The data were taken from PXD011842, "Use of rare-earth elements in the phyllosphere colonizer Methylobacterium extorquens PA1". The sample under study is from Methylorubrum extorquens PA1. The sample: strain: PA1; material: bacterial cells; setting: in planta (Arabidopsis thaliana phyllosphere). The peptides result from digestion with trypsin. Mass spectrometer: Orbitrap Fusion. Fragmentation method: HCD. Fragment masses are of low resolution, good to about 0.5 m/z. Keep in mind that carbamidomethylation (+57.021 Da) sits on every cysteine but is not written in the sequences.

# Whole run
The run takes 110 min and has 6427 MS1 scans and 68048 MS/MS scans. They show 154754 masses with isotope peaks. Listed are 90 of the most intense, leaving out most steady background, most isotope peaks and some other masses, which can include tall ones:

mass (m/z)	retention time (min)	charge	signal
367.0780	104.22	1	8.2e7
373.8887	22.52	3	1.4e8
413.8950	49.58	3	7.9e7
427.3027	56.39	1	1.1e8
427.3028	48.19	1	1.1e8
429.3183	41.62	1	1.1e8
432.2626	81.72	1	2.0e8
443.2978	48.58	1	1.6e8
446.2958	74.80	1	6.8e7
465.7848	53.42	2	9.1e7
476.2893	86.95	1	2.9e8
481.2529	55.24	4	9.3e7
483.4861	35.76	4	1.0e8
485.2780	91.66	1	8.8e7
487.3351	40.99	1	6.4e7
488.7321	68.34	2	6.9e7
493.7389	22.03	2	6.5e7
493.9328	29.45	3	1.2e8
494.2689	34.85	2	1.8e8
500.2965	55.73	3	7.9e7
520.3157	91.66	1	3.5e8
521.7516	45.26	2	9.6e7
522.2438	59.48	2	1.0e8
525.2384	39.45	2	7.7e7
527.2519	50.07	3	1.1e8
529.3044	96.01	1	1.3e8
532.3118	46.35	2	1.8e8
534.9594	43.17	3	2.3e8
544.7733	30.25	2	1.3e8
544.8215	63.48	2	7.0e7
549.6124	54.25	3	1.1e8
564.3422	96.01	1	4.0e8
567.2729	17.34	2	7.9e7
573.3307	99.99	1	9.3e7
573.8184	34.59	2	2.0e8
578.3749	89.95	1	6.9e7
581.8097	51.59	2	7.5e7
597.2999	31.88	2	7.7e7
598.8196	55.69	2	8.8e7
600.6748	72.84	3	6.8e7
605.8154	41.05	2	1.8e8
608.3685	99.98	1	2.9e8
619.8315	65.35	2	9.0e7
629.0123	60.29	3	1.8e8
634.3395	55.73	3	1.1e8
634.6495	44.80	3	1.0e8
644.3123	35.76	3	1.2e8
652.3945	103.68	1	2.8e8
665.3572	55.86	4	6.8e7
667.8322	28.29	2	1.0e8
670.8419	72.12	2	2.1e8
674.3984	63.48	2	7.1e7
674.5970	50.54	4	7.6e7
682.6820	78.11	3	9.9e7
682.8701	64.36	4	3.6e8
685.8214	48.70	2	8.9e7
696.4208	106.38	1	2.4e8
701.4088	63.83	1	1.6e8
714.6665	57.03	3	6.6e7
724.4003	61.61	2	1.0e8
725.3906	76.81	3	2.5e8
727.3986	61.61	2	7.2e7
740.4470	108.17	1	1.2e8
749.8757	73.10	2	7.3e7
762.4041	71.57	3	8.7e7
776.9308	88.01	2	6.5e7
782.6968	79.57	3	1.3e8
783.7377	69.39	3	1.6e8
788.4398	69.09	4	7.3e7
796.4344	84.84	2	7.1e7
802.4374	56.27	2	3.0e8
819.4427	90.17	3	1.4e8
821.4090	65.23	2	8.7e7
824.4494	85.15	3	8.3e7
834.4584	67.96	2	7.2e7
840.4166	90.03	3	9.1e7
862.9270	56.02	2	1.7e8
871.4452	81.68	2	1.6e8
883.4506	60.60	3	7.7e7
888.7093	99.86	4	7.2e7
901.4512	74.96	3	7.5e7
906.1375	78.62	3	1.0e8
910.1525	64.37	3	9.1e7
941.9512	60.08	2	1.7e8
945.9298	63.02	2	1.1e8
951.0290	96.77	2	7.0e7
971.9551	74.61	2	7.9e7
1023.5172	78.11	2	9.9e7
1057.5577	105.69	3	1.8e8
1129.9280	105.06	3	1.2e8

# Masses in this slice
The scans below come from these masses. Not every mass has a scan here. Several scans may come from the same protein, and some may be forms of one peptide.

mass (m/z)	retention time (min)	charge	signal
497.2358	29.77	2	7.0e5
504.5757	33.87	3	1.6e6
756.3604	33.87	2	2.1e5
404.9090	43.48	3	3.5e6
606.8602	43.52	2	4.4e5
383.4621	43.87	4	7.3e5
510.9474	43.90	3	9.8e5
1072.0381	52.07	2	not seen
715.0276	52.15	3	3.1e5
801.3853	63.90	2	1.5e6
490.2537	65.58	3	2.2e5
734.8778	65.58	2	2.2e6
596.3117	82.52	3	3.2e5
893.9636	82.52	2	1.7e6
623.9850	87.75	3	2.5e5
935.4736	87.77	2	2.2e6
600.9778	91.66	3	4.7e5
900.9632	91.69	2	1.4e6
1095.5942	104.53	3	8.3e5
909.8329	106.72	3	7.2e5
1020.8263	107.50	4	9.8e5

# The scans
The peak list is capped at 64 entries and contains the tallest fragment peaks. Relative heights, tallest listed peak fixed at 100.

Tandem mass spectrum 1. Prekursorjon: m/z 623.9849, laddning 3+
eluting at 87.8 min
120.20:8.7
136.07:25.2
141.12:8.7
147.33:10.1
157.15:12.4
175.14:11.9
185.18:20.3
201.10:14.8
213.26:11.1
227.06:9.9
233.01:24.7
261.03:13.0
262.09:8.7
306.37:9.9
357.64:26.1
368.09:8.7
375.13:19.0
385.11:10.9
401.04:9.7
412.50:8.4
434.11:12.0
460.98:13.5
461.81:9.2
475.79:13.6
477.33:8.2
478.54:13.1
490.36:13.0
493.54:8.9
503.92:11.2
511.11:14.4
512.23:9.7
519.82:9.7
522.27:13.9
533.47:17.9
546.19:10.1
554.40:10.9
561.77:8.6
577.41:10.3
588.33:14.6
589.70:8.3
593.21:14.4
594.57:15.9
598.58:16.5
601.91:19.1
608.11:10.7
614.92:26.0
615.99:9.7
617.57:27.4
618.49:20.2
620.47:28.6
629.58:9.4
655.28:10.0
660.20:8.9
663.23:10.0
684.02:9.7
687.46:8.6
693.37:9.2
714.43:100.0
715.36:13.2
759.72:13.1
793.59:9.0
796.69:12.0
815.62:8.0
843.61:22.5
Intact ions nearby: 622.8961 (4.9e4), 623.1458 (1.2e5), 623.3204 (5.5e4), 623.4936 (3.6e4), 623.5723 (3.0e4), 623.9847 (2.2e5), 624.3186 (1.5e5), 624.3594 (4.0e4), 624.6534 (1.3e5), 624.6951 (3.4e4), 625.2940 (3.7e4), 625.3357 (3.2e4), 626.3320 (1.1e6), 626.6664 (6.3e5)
Fragment ions:
175.14  y1 +R
546.19  y4 +ELE
714.43  y6 +PA
843.61  y7 +E
375.13  b3 +IFN
522.27  b4 +F
793.59  b7 +ITG
120.20  immonium F
136.07  immonium Y
715.36  y6 iso1
Call: IFNFITGYAEPAELER (prob. 0.99)
Source protein: Polyphosphate kinase (ppk, A0A1S1P539, Methylorubrum extorquens)

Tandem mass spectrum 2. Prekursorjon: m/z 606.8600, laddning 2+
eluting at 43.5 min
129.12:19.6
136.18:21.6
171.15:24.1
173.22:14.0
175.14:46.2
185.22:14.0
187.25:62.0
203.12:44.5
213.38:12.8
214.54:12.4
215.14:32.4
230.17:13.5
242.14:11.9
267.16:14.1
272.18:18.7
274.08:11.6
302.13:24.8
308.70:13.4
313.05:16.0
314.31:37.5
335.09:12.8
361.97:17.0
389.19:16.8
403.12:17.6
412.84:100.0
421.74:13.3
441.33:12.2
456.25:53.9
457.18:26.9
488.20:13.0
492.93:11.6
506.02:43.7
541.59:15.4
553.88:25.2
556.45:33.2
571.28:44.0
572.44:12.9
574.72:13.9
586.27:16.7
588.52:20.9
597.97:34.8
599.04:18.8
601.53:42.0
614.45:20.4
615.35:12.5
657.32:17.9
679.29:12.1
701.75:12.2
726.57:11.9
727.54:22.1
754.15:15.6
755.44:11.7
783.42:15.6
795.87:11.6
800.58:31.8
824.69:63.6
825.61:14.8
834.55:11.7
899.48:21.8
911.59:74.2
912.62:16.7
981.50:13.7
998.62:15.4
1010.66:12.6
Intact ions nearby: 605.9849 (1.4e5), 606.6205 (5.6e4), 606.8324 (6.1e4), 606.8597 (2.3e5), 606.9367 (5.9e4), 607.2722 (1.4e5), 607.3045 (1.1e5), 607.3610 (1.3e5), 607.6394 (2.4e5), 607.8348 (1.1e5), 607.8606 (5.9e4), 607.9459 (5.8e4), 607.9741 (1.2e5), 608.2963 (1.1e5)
Fragment ions:
272.18  y2 +PR
614.45  y5 +TLK
727.54  y6 +L
824.69  y7 +P
412.84  y7++
911.59  y8 +S
456.25  y8++
1010.66  y9 +V
506.02  y9++
541.59  y10++ +A
203.12  b2 +MA
302.13  b3 +V
389.19  b4 +S
175.14  y1 or a2
597.97  prec-H2O++
825.61  y7 iso1
912.62  y8 iso1
Call: MAVSPLTLKPR (prob. 0.99)
Source protein: Polyphosphate kinase (ppk, A0A1S1P539, Methylorubrum extorquens)

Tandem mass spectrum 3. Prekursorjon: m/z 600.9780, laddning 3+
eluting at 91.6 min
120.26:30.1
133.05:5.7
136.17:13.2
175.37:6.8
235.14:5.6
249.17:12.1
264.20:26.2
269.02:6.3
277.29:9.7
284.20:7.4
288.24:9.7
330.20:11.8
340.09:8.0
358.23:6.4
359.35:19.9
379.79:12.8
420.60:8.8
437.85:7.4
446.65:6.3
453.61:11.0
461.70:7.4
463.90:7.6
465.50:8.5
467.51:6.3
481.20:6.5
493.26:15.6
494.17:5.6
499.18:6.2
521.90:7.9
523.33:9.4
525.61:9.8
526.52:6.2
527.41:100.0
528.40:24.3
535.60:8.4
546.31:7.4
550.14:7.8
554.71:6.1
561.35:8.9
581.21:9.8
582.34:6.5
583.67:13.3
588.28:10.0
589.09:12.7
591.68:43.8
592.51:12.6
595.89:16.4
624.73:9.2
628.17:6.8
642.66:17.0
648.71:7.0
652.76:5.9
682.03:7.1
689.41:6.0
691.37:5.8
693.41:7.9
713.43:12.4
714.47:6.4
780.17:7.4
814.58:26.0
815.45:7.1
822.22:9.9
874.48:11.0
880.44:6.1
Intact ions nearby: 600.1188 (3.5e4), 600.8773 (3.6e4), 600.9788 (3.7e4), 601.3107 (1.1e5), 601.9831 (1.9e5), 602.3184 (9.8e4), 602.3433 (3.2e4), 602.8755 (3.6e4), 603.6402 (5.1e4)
Fragment ions:
175.37  y1 +R
359.35  y3 +IA
527.41  y5 +PA
713.43  y7 +AD
814.58  y8 +T
277.29  b2 +IY
493.26  b4 +TD
693.41  b6 +LS
249.17  a2
120.26  immonium F
136.17  immonium Y
494.17  b4 iso1
528.40  y5 iso1
714.47  y7 iso1
815.45  y8 iso1
Call: IYTDLSFFTADPAIAR (prob. 0.99)
Source protein: Polyphosphate kinase (ppk, A0A1S1P539, Methylorubrum extorquens)

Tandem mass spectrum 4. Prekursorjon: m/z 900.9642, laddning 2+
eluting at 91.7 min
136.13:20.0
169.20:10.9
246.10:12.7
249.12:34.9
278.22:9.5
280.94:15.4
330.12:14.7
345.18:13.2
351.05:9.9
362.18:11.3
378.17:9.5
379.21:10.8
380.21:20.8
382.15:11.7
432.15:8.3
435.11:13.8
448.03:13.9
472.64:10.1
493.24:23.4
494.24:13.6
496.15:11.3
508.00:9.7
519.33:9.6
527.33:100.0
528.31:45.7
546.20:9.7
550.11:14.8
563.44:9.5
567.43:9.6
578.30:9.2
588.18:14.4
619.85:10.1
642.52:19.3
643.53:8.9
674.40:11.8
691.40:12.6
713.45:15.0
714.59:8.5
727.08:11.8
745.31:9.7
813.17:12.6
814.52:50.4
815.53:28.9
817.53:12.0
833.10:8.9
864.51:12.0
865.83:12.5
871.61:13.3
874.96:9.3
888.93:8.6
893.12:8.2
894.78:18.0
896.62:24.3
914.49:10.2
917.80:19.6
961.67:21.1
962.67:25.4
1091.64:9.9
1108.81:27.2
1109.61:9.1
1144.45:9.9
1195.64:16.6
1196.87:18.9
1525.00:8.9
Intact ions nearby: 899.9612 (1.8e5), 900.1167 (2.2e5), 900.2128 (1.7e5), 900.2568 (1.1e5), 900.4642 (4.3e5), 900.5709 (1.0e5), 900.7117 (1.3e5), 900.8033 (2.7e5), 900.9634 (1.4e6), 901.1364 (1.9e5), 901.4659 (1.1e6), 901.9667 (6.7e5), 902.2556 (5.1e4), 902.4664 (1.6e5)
The same neutral mass as scan 3, at another charge and at about the same time. The peaks in common include scan 3's b4, y5, y7 and y8.
Fragment ions:
246.10  y2 +AR
527.33  y5 +PAI
642.52  y6 +D
713.45  y7 +A
814.52  y8 +T
961.67  y9 +F
1108.81  y10 +F
1195.64  y11 +S
1525.00  y14 +TDL
378.17  b3 +IYT
493.24  b4 +D
1091.64  y10-NH3
249.12  a2
578.30  a5
136.13  immonium Y
528.31  y5 iso1
643.53  y6 iso1
714.59  y7 iso1
815.53  y8 iso1
1109.61  y10 iso1
Call: IYTDLSFFTADPAIAR (prob. 0.99)
Source protein: Polyphosphate kinase (ppk, A0A1S1P539, Methylorubrum extorquens)

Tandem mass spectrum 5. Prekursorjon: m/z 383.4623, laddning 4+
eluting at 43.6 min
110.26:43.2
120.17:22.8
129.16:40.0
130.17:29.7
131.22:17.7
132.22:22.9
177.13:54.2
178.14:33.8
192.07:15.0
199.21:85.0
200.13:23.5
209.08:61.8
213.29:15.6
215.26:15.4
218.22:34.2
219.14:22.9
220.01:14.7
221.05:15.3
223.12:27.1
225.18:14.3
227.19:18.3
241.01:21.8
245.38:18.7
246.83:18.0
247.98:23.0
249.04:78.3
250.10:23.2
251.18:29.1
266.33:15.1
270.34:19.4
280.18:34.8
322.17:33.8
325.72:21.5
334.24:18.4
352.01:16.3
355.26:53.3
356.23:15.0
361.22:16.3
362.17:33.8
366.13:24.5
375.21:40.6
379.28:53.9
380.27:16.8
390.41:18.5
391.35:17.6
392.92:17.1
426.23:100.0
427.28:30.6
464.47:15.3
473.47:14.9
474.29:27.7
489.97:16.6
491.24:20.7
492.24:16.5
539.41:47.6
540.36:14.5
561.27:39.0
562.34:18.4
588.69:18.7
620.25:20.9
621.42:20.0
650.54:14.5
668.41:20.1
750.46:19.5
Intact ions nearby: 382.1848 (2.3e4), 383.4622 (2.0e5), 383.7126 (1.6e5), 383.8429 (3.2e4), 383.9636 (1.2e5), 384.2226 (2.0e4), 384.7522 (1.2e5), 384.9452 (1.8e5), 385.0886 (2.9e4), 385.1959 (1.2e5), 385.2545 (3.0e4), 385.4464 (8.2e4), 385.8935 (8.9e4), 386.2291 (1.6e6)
Fragment ions:
218.22  y2 +AK
426.23  y4 +AH
539.41  y5 +I
270.34  y5++
668.41  y6 +E
227.19  b2 +LL
246.83  b4++ +QH
129.16  y1-H2O
474.29  b4-H2O
199.21  a2
355.26  y3 or b3
379.28  prec-H2O++++
427.28  y4 iso1
540.36  y5 iso1
Call: LLQHIEEEIAHAK (prob. 0.99)
Source protein: Polyphosphate kinase (ppk, A0A1S1P539, Methylorubrum extorquens)

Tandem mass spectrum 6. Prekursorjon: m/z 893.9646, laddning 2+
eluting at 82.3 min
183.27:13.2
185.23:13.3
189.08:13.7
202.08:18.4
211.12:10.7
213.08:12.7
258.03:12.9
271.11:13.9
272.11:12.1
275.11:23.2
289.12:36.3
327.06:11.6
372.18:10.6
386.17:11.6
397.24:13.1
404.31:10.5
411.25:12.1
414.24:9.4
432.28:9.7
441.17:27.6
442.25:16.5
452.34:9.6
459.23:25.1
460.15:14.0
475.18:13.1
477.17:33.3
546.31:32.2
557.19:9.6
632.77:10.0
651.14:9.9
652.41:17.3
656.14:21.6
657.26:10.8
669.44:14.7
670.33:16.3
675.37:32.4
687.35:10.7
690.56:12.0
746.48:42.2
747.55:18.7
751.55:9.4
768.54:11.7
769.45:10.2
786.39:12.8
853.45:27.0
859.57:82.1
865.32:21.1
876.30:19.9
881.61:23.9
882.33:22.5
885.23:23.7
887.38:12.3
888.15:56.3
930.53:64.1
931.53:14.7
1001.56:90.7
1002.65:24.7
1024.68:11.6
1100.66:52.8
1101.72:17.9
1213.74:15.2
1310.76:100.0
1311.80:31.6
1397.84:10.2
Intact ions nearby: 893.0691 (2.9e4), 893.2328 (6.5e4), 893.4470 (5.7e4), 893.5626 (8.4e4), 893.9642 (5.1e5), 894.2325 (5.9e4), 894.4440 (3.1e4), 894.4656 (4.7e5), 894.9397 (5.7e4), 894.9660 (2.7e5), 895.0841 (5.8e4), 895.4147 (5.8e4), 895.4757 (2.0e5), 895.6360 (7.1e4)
Fragment ions:
275.11  y3 +AGK
404.31  y4 +E
475.18  y5 +A
546.31  y6 +A
675.37  y7 +E
746.48  y8 +A
859.57  y9 +L
930.53  y10 +A
1001.56  y11 +A
1100.66  y12 +V
1213.74  y13 +I
1310.76  y14 +P
656.14  y14++
1397.84  y15 +S
189.08  b2 +TS
477.17  b5 +SNS
687.35  b7 +PI
786.39  b8 +V
372.18  b4-H2O
459.23  b5-H2O
557.19  b6-NH3
669.44  b7-H2O
670.33  b7-NH3
885.23  prec-H2O++
747.55  y8 iso1
931.53  y10 iso1
1002.65  y11 iso1
1101.72  y12 iso1
1311.80  y14 iso1
Call: TSSNSPIVAALAEAAEAGK (prob. 0.99)
Source protein: Polyphosphate kinase (ppk, A0A1S1P539, Methylorubrum extorquens)

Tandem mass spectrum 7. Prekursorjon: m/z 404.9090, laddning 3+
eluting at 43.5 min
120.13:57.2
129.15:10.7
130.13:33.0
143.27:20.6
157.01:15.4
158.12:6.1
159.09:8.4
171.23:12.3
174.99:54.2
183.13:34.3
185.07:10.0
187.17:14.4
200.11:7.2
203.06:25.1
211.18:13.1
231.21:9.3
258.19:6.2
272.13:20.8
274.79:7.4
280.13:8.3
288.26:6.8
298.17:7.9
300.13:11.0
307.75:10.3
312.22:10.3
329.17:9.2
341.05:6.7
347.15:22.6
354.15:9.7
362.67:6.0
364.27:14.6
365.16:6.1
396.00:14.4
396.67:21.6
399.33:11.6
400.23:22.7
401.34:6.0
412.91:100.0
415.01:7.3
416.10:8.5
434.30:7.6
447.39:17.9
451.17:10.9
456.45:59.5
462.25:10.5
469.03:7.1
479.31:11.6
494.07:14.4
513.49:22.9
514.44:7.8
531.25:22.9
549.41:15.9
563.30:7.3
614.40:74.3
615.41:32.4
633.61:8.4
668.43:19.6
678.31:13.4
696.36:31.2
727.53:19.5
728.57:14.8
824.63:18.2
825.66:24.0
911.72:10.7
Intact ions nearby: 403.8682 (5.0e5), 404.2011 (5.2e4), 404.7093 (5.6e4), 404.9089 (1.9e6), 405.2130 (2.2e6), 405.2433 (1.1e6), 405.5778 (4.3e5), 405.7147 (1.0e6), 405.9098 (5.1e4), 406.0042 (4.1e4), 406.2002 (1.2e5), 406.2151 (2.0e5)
Same neutral mass as scan 2, at another charge and at about the same time. The peaks in common include scan 2's b2, y2, y5, y6, y7, y7++ and y8++.
Fragment ions:
272.13  y2 +PR
400.23  y3 +K
513.49  y4 +L
614.40  y5 +T
307.75  y5++
727.53  y6 +L
364.27  y6++
824.63  y7 +P
412.91  y7++
456.45  y8++ +S
203.06  b2 +MA
300.13  b6++
447.39  y8-H2O++
185.07  b2-H2O
462.25  b9-H2O++
174.99  y1 or a2
401.34  y3 iso1
514.44  y4 iso1
615.41  y5 iso1
Call: MAVSPLTLKPR (prob. 0.99)
Source protein: Polyphosphate kinase (ppk, A0A1S1P539, Methylorubrum extorquens)

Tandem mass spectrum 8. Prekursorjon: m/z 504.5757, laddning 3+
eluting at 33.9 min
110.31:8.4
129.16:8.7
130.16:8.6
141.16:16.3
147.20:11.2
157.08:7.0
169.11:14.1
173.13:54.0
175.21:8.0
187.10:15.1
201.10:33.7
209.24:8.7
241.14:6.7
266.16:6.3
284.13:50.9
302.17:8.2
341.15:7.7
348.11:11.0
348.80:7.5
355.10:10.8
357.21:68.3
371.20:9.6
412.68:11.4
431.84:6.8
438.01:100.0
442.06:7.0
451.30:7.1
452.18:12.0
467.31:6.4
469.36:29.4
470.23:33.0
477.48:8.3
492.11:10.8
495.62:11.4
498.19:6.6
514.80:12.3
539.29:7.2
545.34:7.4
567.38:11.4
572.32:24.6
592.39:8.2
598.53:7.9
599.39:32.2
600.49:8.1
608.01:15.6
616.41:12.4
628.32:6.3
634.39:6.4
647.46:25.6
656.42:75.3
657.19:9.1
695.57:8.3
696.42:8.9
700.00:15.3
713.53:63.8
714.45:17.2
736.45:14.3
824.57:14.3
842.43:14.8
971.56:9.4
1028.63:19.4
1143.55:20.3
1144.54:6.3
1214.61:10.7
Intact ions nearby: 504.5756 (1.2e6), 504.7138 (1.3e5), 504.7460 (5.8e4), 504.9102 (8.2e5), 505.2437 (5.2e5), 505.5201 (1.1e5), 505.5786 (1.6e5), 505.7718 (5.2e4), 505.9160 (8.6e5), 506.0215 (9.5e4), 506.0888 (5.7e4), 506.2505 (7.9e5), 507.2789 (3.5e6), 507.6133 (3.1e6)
Fragment ions:
147.20  y1 +K
284.13  y2 +H
355.10  y3 +A
469.36  y4 +N
616.41  y5 +F
713.53  y6 +P
357.21  y6++
842.43  y7 +E
971.56  y8 +E
1028.63  y9 +G
514.80  y9++
1143.55  y10 +D
572.32  y10++
1214.61  y11 +A
608.01  y11++
656.42  y12++ +P
438.01  y12+++
700.00  y13++ +S
201.10  b2 +IS
129.16  y1-H2O
266.16  y2-H2O
451.30  y4-H2O
696.42  y6-NH3
477.48  y8-H2O++
647.46  y12-H2O++
173.13  a2
110.31  immonium H
714.45  y6 iso1
1144.54  y10 iso1
Call: ISPADGEEPFNAHK (prob. 0.99)
Source protein: Polyphosphate kinase (ppk, A0A1S1P539, Methylorubrum extorquens)

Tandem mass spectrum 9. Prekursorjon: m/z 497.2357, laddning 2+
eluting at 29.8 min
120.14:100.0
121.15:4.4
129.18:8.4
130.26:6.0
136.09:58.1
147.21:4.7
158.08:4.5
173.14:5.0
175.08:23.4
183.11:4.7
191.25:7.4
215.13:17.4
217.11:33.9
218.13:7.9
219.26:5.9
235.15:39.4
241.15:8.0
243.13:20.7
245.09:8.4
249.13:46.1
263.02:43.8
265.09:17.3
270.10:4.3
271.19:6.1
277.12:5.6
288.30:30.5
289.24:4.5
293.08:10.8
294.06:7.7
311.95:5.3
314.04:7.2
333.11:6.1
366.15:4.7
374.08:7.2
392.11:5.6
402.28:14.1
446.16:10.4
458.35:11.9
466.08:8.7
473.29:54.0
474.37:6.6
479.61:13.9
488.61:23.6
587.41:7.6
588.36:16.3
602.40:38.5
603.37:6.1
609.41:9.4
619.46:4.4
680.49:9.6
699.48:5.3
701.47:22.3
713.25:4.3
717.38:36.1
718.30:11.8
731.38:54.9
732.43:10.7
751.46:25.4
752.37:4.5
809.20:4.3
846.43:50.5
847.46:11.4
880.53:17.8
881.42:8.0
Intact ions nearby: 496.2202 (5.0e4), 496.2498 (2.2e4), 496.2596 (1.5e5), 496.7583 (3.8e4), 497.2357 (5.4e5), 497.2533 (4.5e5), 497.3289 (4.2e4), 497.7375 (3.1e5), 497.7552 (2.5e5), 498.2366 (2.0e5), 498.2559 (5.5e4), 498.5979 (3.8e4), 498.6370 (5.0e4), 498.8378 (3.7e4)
Fragment ions:
175.08  y1 +R
288.30  y2 +I
402.28  y3 +N
473.29  y4 +A
602.40  y5 +E
731.38  y6 +E
846.43  y7 +D
263.02  b2 +FD
392.11  b3 +E
158.08  y1-NH3
271.19  y2-NH3
245.09  b2-H2O
374.08  b3-H2O
235.15  a2
474.37  y4 iso1
603.37  y5 iso1
732.43  y6 iso1
847.46  y7 iso1
Call: FDEEANIR (prob. 0.99)
Source protein: Polyphosphate kinase (ppk, A0A1S1P539, Methylorubrum extorquens)

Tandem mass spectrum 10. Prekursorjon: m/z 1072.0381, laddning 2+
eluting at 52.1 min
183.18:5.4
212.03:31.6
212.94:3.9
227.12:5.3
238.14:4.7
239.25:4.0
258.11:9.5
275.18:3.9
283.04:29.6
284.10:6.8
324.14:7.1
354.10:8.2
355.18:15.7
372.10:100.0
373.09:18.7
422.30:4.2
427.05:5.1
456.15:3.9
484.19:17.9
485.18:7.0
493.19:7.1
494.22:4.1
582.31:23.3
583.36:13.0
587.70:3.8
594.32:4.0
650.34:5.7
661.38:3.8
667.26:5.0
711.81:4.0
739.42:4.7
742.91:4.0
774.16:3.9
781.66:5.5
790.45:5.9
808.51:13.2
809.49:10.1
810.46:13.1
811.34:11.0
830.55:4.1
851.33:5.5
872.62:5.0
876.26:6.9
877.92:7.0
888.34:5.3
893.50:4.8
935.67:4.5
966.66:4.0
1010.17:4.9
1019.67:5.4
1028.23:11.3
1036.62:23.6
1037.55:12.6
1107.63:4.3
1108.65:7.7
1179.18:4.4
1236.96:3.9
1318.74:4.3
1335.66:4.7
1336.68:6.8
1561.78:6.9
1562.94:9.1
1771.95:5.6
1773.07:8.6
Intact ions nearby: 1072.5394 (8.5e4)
Fragment ions:
275.18  y3 +NAA
372.10  y4 +P
582.31  y6 +PL
808.51  y8 +PE
1107.63  y11 +PTT
1562.94  y16
258.11  b2 +RT
355.18  b3 +P
484.19  b4 +E
739.42  b7 +PGT
810.46  b8 +A
1036.62  b10 +PE
1335.66  b13 +PTT
1561.78  b15 +PE
1771.95  b17 +PL
354.10  y4-H2O
790.45  y8-H2O
1318.74  b13-NH3
456.15  a4
373.09  y4 iso1
1037.55  b10 iso1
Call: RTPEPGTAPEPTTPEPLPNAA (prob. 0.99)
Source protein: Acetyl-coenzyme A carboxylase carboxyl transferase subunit beta (accD, A9VWE8, Methylorubrum extorquens)

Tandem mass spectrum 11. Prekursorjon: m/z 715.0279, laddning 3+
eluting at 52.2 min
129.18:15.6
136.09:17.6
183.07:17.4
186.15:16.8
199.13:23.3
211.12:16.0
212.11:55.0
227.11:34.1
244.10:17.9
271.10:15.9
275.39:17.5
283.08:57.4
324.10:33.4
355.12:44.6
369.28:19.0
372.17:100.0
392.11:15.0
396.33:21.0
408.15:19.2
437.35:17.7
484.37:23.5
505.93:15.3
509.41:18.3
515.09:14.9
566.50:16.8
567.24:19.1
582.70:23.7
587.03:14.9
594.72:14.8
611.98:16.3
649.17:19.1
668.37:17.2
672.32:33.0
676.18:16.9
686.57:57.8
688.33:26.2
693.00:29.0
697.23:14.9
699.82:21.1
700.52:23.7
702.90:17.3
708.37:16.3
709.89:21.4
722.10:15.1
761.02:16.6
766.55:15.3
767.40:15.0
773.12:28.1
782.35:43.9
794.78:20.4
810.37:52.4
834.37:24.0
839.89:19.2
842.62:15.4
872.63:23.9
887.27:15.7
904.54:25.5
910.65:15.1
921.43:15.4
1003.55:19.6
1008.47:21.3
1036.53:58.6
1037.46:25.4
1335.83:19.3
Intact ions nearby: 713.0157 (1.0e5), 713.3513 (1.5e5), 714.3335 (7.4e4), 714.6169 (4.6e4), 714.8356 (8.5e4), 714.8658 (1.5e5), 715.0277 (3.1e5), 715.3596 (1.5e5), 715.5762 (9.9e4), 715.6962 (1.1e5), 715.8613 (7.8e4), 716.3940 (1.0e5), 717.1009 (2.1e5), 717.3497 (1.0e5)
The same neutral mass as scan 10, at another charge and at about the same time. Shared peaks include that scan's b3, b4, b8, b10, b13, y3 and y4.
Fragment ions:
275.39  y3 +NAA
372.17  y4 +P
355.12  b3 +RTP
484.37  b4 +E
810.37  b8
1036.53  b10 +PE
567.24  b11++ +P
1335.83  b13 +TT
668.37  b13++
129.18  a1
1037.46  b10 iso1
Call: RTPEPGTAPEPTTPEPLPNAA (prob. 0.99)
Source protein: Acetyl-coenzyme A carboxylase carboxyl transferase subunit beta (accD, A9VWE8, Methylorubrum extorquens)

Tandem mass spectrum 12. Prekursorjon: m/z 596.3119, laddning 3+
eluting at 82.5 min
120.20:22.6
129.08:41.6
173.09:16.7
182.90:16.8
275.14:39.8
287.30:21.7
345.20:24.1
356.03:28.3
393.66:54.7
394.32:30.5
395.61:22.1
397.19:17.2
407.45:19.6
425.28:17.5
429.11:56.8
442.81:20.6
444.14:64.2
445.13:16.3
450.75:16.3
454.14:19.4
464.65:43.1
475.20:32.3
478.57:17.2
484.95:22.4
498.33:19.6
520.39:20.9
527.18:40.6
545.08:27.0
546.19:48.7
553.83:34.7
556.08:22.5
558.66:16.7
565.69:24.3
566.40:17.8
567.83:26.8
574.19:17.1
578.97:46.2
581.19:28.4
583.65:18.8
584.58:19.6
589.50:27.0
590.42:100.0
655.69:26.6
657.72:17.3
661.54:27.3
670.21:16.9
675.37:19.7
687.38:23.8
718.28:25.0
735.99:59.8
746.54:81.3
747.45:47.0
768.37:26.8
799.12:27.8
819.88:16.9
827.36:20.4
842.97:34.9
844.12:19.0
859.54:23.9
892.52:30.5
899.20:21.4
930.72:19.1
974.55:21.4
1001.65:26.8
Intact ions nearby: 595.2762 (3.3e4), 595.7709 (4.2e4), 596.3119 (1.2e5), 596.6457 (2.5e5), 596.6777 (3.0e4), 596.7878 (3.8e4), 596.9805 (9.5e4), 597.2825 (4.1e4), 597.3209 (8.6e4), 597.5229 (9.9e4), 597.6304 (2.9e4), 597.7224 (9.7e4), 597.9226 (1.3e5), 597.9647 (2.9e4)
Same neutral mass as scan 6, at another charge and at about the same time. Recurring here: scan 6's y3, y5, y6, y7, y8, y9, y11 and y14++.
Fragment ions:
275.14  y3 +AGK
475.20  y5 +AE
546.19  y6 +A
675.37  y7 +E
746.54  y8 +A
859.54  y9 +L
1001.65  y11 +AA
655.69  y14++ +PIV
574.19  b6
687.38  b7 +I
429.11  b9++ +VA
464.65  b10++ +A
129.08  y1-H2O
670.21  b7-NH3
768.37  b8-H2O
590.42  prec-H2O+++
747.45  y8 iso1
Call: TSSNSPIVAALAEAAEAGK (prob. 0.99)
Source protein: Polyphosphate kinase (ppk, A0A1S1P539, Methylorubrum extorquens)

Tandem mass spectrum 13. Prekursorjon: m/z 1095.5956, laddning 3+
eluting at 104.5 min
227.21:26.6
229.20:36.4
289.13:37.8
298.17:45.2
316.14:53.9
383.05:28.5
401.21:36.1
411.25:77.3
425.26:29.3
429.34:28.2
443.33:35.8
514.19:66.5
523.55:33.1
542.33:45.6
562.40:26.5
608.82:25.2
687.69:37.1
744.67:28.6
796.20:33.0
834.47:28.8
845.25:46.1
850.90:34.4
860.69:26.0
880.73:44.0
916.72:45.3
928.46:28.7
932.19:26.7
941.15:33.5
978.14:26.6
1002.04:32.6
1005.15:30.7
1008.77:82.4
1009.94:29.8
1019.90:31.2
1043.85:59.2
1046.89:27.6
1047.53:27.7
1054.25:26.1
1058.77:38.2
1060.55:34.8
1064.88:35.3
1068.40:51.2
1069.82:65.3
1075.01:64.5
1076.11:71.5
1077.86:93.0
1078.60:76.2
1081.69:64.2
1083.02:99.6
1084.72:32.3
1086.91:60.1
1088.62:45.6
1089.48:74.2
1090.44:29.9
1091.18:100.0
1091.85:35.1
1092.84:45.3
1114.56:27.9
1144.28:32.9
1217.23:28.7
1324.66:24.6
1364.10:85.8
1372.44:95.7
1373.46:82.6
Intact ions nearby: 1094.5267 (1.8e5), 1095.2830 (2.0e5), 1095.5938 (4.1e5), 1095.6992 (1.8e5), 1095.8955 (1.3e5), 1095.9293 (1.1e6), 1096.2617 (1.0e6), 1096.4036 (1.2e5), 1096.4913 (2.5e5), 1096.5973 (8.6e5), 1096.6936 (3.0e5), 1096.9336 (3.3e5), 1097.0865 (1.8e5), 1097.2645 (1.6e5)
Fragment ions:
289.13  y2 +NR
744.67  y6
928.46  y8 +LA
1060.55  y18++
845.25  y22+++
1372.44  y24++ +PI
1019.90  y27+++ +SLL
229.20  b2 +VE
316.14  b3 +S
429.34  b4 +L
542.33  b5 +L
1047.53  b10-NH3
Call: VESLLPITNPTVHQQVLDQIMLANLLDNR (prob. 0.90)
Source protein: Polyphosphate kinase (ppk, A0A1S1P539, Methylorubrum extorquens)

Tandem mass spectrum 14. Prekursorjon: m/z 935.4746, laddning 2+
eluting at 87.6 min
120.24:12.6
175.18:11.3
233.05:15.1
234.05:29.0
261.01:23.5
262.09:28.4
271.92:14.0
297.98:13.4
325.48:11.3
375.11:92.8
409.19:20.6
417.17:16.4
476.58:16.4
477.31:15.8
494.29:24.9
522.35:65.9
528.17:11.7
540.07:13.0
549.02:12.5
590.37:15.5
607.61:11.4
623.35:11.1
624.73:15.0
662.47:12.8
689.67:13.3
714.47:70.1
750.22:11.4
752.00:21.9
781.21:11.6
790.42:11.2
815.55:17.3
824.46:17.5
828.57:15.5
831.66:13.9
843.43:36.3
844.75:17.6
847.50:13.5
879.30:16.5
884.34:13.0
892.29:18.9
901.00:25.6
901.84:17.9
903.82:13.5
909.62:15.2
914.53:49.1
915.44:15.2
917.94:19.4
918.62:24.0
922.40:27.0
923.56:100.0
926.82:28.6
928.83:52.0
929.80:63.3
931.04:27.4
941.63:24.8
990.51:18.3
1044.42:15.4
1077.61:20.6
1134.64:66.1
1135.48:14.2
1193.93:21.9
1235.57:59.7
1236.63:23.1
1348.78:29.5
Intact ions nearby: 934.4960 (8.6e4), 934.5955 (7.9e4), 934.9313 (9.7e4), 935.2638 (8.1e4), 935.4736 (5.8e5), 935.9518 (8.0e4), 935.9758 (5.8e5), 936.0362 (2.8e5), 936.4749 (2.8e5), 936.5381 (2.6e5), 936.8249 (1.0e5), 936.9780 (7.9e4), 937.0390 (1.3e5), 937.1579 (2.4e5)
The same neutral mass as scan 1, at another charge and at about the same time. Recurring here: scan 1's b3, b4, y1, y6 and y7.
Fragment ions:
175.18  y1 +R
417.17  y3 +LE
714.47  y6 +PAE
843.43  y7 +E
914.53  y8 +A
1077.61  y9 +Y
1134.64  y10 +G
1235.57  y11 +T
1348.78  y12 +I
879.30  y15++ +FNF
375.11  b3 +IFN
522.35  b4 +F
494.29  a4
926.82  prec-H2O++
120.24  immonium F
915.44  y8 iso1
1135.48  y10 iso1
Call: IFNFITGYAEPAELER (prob. 0.99)
Source protein: Polyphosphate kinase (ppk, A0A1S1P539, Methylorubrum extorquens)

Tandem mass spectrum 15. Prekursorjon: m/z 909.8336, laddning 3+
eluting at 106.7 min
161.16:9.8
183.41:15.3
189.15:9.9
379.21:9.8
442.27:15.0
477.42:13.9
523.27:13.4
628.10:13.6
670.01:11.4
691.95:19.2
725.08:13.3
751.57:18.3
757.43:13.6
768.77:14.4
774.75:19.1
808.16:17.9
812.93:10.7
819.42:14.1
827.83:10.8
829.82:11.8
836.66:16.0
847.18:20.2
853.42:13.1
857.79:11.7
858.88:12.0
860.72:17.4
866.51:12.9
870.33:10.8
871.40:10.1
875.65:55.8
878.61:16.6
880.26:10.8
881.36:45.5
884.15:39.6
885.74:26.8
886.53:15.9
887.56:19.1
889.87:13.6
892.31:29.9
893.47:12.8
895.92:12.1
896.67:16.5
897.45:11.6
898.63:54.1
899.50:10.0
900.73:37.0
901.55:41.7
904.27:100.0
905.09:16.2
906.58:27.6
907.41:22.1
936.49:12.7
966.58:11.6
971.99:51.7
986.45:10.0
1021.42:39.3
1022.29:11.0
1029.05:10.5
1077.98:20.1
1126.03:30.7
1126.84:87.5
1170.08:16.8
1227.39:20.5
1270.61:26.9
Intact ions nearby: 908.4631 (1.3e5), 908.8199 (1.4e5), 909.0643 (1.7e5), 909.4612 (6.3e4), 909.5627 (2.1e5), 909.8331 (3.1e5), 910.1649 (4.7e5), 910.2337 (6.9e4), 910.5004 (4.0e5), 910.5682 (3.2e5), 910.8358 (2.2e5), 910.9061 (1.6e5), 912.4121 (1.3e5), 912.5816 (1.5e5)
Fragment ions:
900.73  y18++
936.49  y19++ +A
971.99  y20++ +A
1021.42  y21++ +V
1077.98  y22++ +I
1126.03  y23++ +P
1270.61  y26++ +SNS
189.15  b2 +TS
161.16  a2
1170.08  b25++ or y24++
904.27  prec-H2O+++
Call: TSSNSPIVAALAEAAEAGKSVTALVELK (prob. 0.90)
Source protein: Polyphosphate kinase (ppk, A0A1S1P539, Methylorubrum extorquens)

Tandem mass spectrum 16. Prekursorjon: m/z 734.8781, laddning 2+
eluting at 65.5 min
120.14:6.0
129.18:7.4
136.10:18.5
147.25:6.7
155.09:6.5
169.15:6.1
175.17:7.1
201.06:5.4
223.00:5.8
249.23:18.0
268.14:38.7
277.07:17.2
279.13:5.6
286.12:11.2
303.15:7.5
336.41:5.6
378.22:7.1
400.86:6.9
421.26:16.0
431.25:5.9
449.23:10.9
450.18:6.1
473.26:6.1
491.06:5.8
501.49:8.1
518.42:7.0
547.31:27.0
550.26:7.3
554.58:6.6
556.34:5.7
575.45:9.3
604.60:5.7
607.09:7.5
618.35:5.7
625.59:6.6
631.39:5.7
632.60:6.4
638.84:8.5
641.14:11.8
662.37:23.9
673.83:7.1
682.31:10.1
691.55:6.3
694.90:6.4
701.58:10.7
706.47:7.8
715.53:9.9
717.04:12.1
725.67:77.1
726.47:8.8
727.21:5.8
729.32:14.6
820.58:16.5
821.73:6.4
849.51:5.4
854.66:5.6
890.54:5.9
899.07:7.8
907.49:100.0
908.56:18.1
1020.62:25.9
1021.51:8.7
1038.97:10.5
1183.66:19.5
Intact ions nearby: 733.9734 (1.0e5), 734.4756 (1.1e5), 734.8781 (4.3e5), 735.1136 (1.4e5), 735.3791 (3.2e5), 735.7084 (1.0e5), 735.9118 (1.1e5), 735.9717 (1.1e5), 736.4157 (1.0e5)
Fragment ions:
175.17  y1 +R
303.15  y2 +Q
547.31  y4 +LM
662.37  y5 +D
820.58  y7 +SA
907.49  y8 +S
1020.62  y9 +I
1183.66  y10 +Y
286.12  b3 +ATL
449.23  b4 +Y
890.54  y8-NH3
155.09  b2-H2O
268.14  b3-H2O
431.25  b4-H2O
631.39  b6-H2O
421.26  a4
725.67  prec-H2O++
136.10  immonium Y
821.73  y7 iso1
908.56  y8 iso1
1021.51  y9 iso1
Call: ATLYISSADLMQR (prob. 0.99)
Source protein: Polyphosphate kinase (ppk, A0A1S1P539, Methylorubrum extorquens)

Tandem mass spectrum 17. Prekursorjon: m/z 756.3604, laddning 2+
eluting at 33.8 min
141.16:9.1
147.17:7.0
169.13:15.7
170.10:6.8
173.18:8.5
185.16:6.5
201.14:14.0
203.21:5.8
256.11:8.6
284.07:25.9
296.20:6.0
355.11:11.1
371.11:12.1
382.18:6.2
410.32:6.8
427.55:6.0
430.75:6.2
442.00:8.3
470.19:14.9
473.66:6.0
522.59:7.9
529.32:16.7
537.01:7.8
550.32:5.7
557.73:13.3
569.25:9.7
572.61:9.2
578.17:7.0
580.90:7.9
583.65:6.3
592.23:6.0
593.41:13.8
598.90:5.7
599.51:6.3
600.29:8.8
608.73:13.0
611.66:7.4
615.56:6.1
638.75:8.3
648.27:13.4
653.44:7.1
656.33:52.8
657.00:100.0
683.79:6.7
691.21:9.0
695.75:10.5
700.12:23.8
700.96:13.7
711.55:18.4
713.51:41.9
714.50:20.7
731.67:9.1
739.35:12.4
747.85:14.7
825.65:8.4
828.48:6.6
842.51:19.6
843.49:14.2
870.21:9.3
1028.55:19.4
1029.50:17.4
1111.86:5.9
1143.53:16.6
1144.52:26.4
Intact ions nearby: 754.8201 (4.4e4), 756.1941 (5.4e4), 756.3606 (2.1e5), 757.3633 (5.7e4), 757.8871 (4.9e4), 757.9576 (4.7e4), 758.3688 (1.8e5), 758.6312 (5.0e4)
The same neutral mass as scan 8, in a different charge state and at about the same time. Shared peaks include scan 8's y2, y3, y6, y7, y9, y10, y12++ and y13++.
Fragment ions:
147.17  y1 +K
284.07  y2 +H
355.11  y3 +A
713.51  y6 +PFN
842.51  y7 +E
1028.55  y9 +GE
1143.53  y10 +D
656.33  y12++ +PA
700.12  y13++ +S
201.14  b2 +IS
598.90  y11-H2O++
173.18  a2
714.50  y6 iso1
Call: ISPADGEEPFNAHK (prob. 0.99)
Source protein: Polyphosphate kinase (ppk, A0A1S1P539, Methylorubrum extorquens)

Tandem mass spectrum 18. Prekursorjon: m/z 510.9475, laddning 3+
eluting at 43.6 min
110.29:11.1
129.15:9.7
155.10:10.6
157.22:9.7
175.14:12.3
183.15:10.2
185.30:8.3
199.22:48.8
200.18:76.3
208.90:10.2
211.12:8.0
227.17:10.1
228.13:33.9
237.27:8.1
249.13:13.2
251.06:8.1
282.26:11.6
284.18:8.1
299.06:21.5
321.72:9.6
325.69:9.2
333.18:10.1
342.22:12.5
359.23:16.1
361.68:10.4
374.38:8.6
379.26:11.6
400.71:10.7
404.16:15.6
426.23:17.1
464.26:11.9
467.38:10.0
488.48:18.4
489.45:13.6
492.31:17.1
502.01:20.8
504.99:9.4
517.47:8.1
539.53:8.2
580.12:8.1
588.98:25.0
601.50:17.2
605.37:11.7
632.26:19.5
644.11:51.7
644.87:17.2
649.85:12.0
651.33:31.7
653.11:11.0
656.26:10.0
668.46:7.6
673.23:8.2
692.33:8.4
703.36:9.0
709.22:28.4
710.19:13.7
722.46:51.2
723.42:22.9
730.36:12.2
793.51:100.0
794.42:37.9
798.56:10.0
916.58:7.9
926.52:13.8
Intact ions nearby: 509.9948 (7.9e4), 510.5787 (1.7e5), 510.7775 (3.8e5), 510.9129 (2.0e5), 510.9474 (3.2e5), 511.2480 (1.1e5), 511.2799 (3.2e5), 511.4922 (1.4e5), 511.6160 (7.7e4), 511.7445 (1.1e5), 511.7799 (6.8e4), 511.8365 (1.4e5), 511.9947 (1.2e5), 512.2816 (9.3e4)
The same neutral mass as scan 5, at another charge and at about the same time. The peaks in common include scan 5's b2, y4, y5 and y6.
Fragment ions:
426.23  y4
539.53  y5 +I
668.46  y6 +E
926.52  y8 +EE
653.11  y11++ +QHI
227.17  b2 +LL
492.31  b4 +QH
605.37  b5 +I
129.15  y1-H2O
200.18  y2-H2O
199.22  a2
588.98  y10++ or b10++
Call: LLQHIEEEIAHAK (prob. 0.99)
Source protein: Polyphosphate kinase (ppk, A0A1S1P539, Methylorubrum extorquens)

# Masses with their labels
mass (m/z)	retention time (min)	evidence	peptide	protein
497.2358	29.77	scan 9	FDEEANIR	ppk
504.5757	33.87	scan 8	ISPADGEEPFNAHK	ppk
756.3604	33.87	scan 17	ISPADGEEPFNAHK	ppk
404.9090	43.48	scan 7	MAVSPLTLKPR	ppk
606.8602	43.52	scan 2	MAVSPLTLKPR	ppk
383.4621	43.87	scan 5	LLQHIEEEIAHAK	ppk
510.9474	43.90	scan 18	LLQHIEEEIAHAK	ppk
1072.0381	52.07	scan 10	RTPEPGTAPEPTTPEPLPNAA	accD
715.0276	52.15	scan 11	RTPEPGTAPEPTTPEPLPNAA	accD
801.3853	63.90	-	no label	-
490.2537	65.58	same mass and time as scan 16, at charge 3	ATLYISSADLMQR	ppk
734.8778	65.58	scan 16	ATLYISSADLMQR	ppk
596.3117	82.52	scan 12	TSSNSPIVAALAEAAEAGK	ppk
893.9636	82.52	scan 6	TSSNSPIVAALAEAAEAGK	ppk
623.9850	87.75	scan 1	IFNFITGYAEPAELER	ppk
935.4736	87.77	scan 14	IFNFITGYAEPAELER	ppk
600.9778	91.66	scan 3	IYTDLSFFTADPAIAR	ppk
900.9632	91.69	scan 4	IYTDLSFFTADPAIAR	ppk
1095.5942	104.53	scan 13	VESLLPITNPTVHQQVLDQIMLANLLDNR	ppk
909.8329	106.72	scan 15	TSSNSPIVAALAEAAEAGKSVTALVELK	ppk
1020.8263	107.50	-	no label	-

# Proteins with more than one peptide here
- Scans 1, 2, 3, 4, 5, 6, 7, 8, 9, 12, 13, 14, 15, 16, 17 and 18: 10 peptides of Polyphosphate kinase (ppk, A0A1S1P539, Methylorubrum extorquens). These scans cover residues 452-479, 482-489, 543-558, 563-602, 685-697, 703-731 and 745-758 of its 788 residues.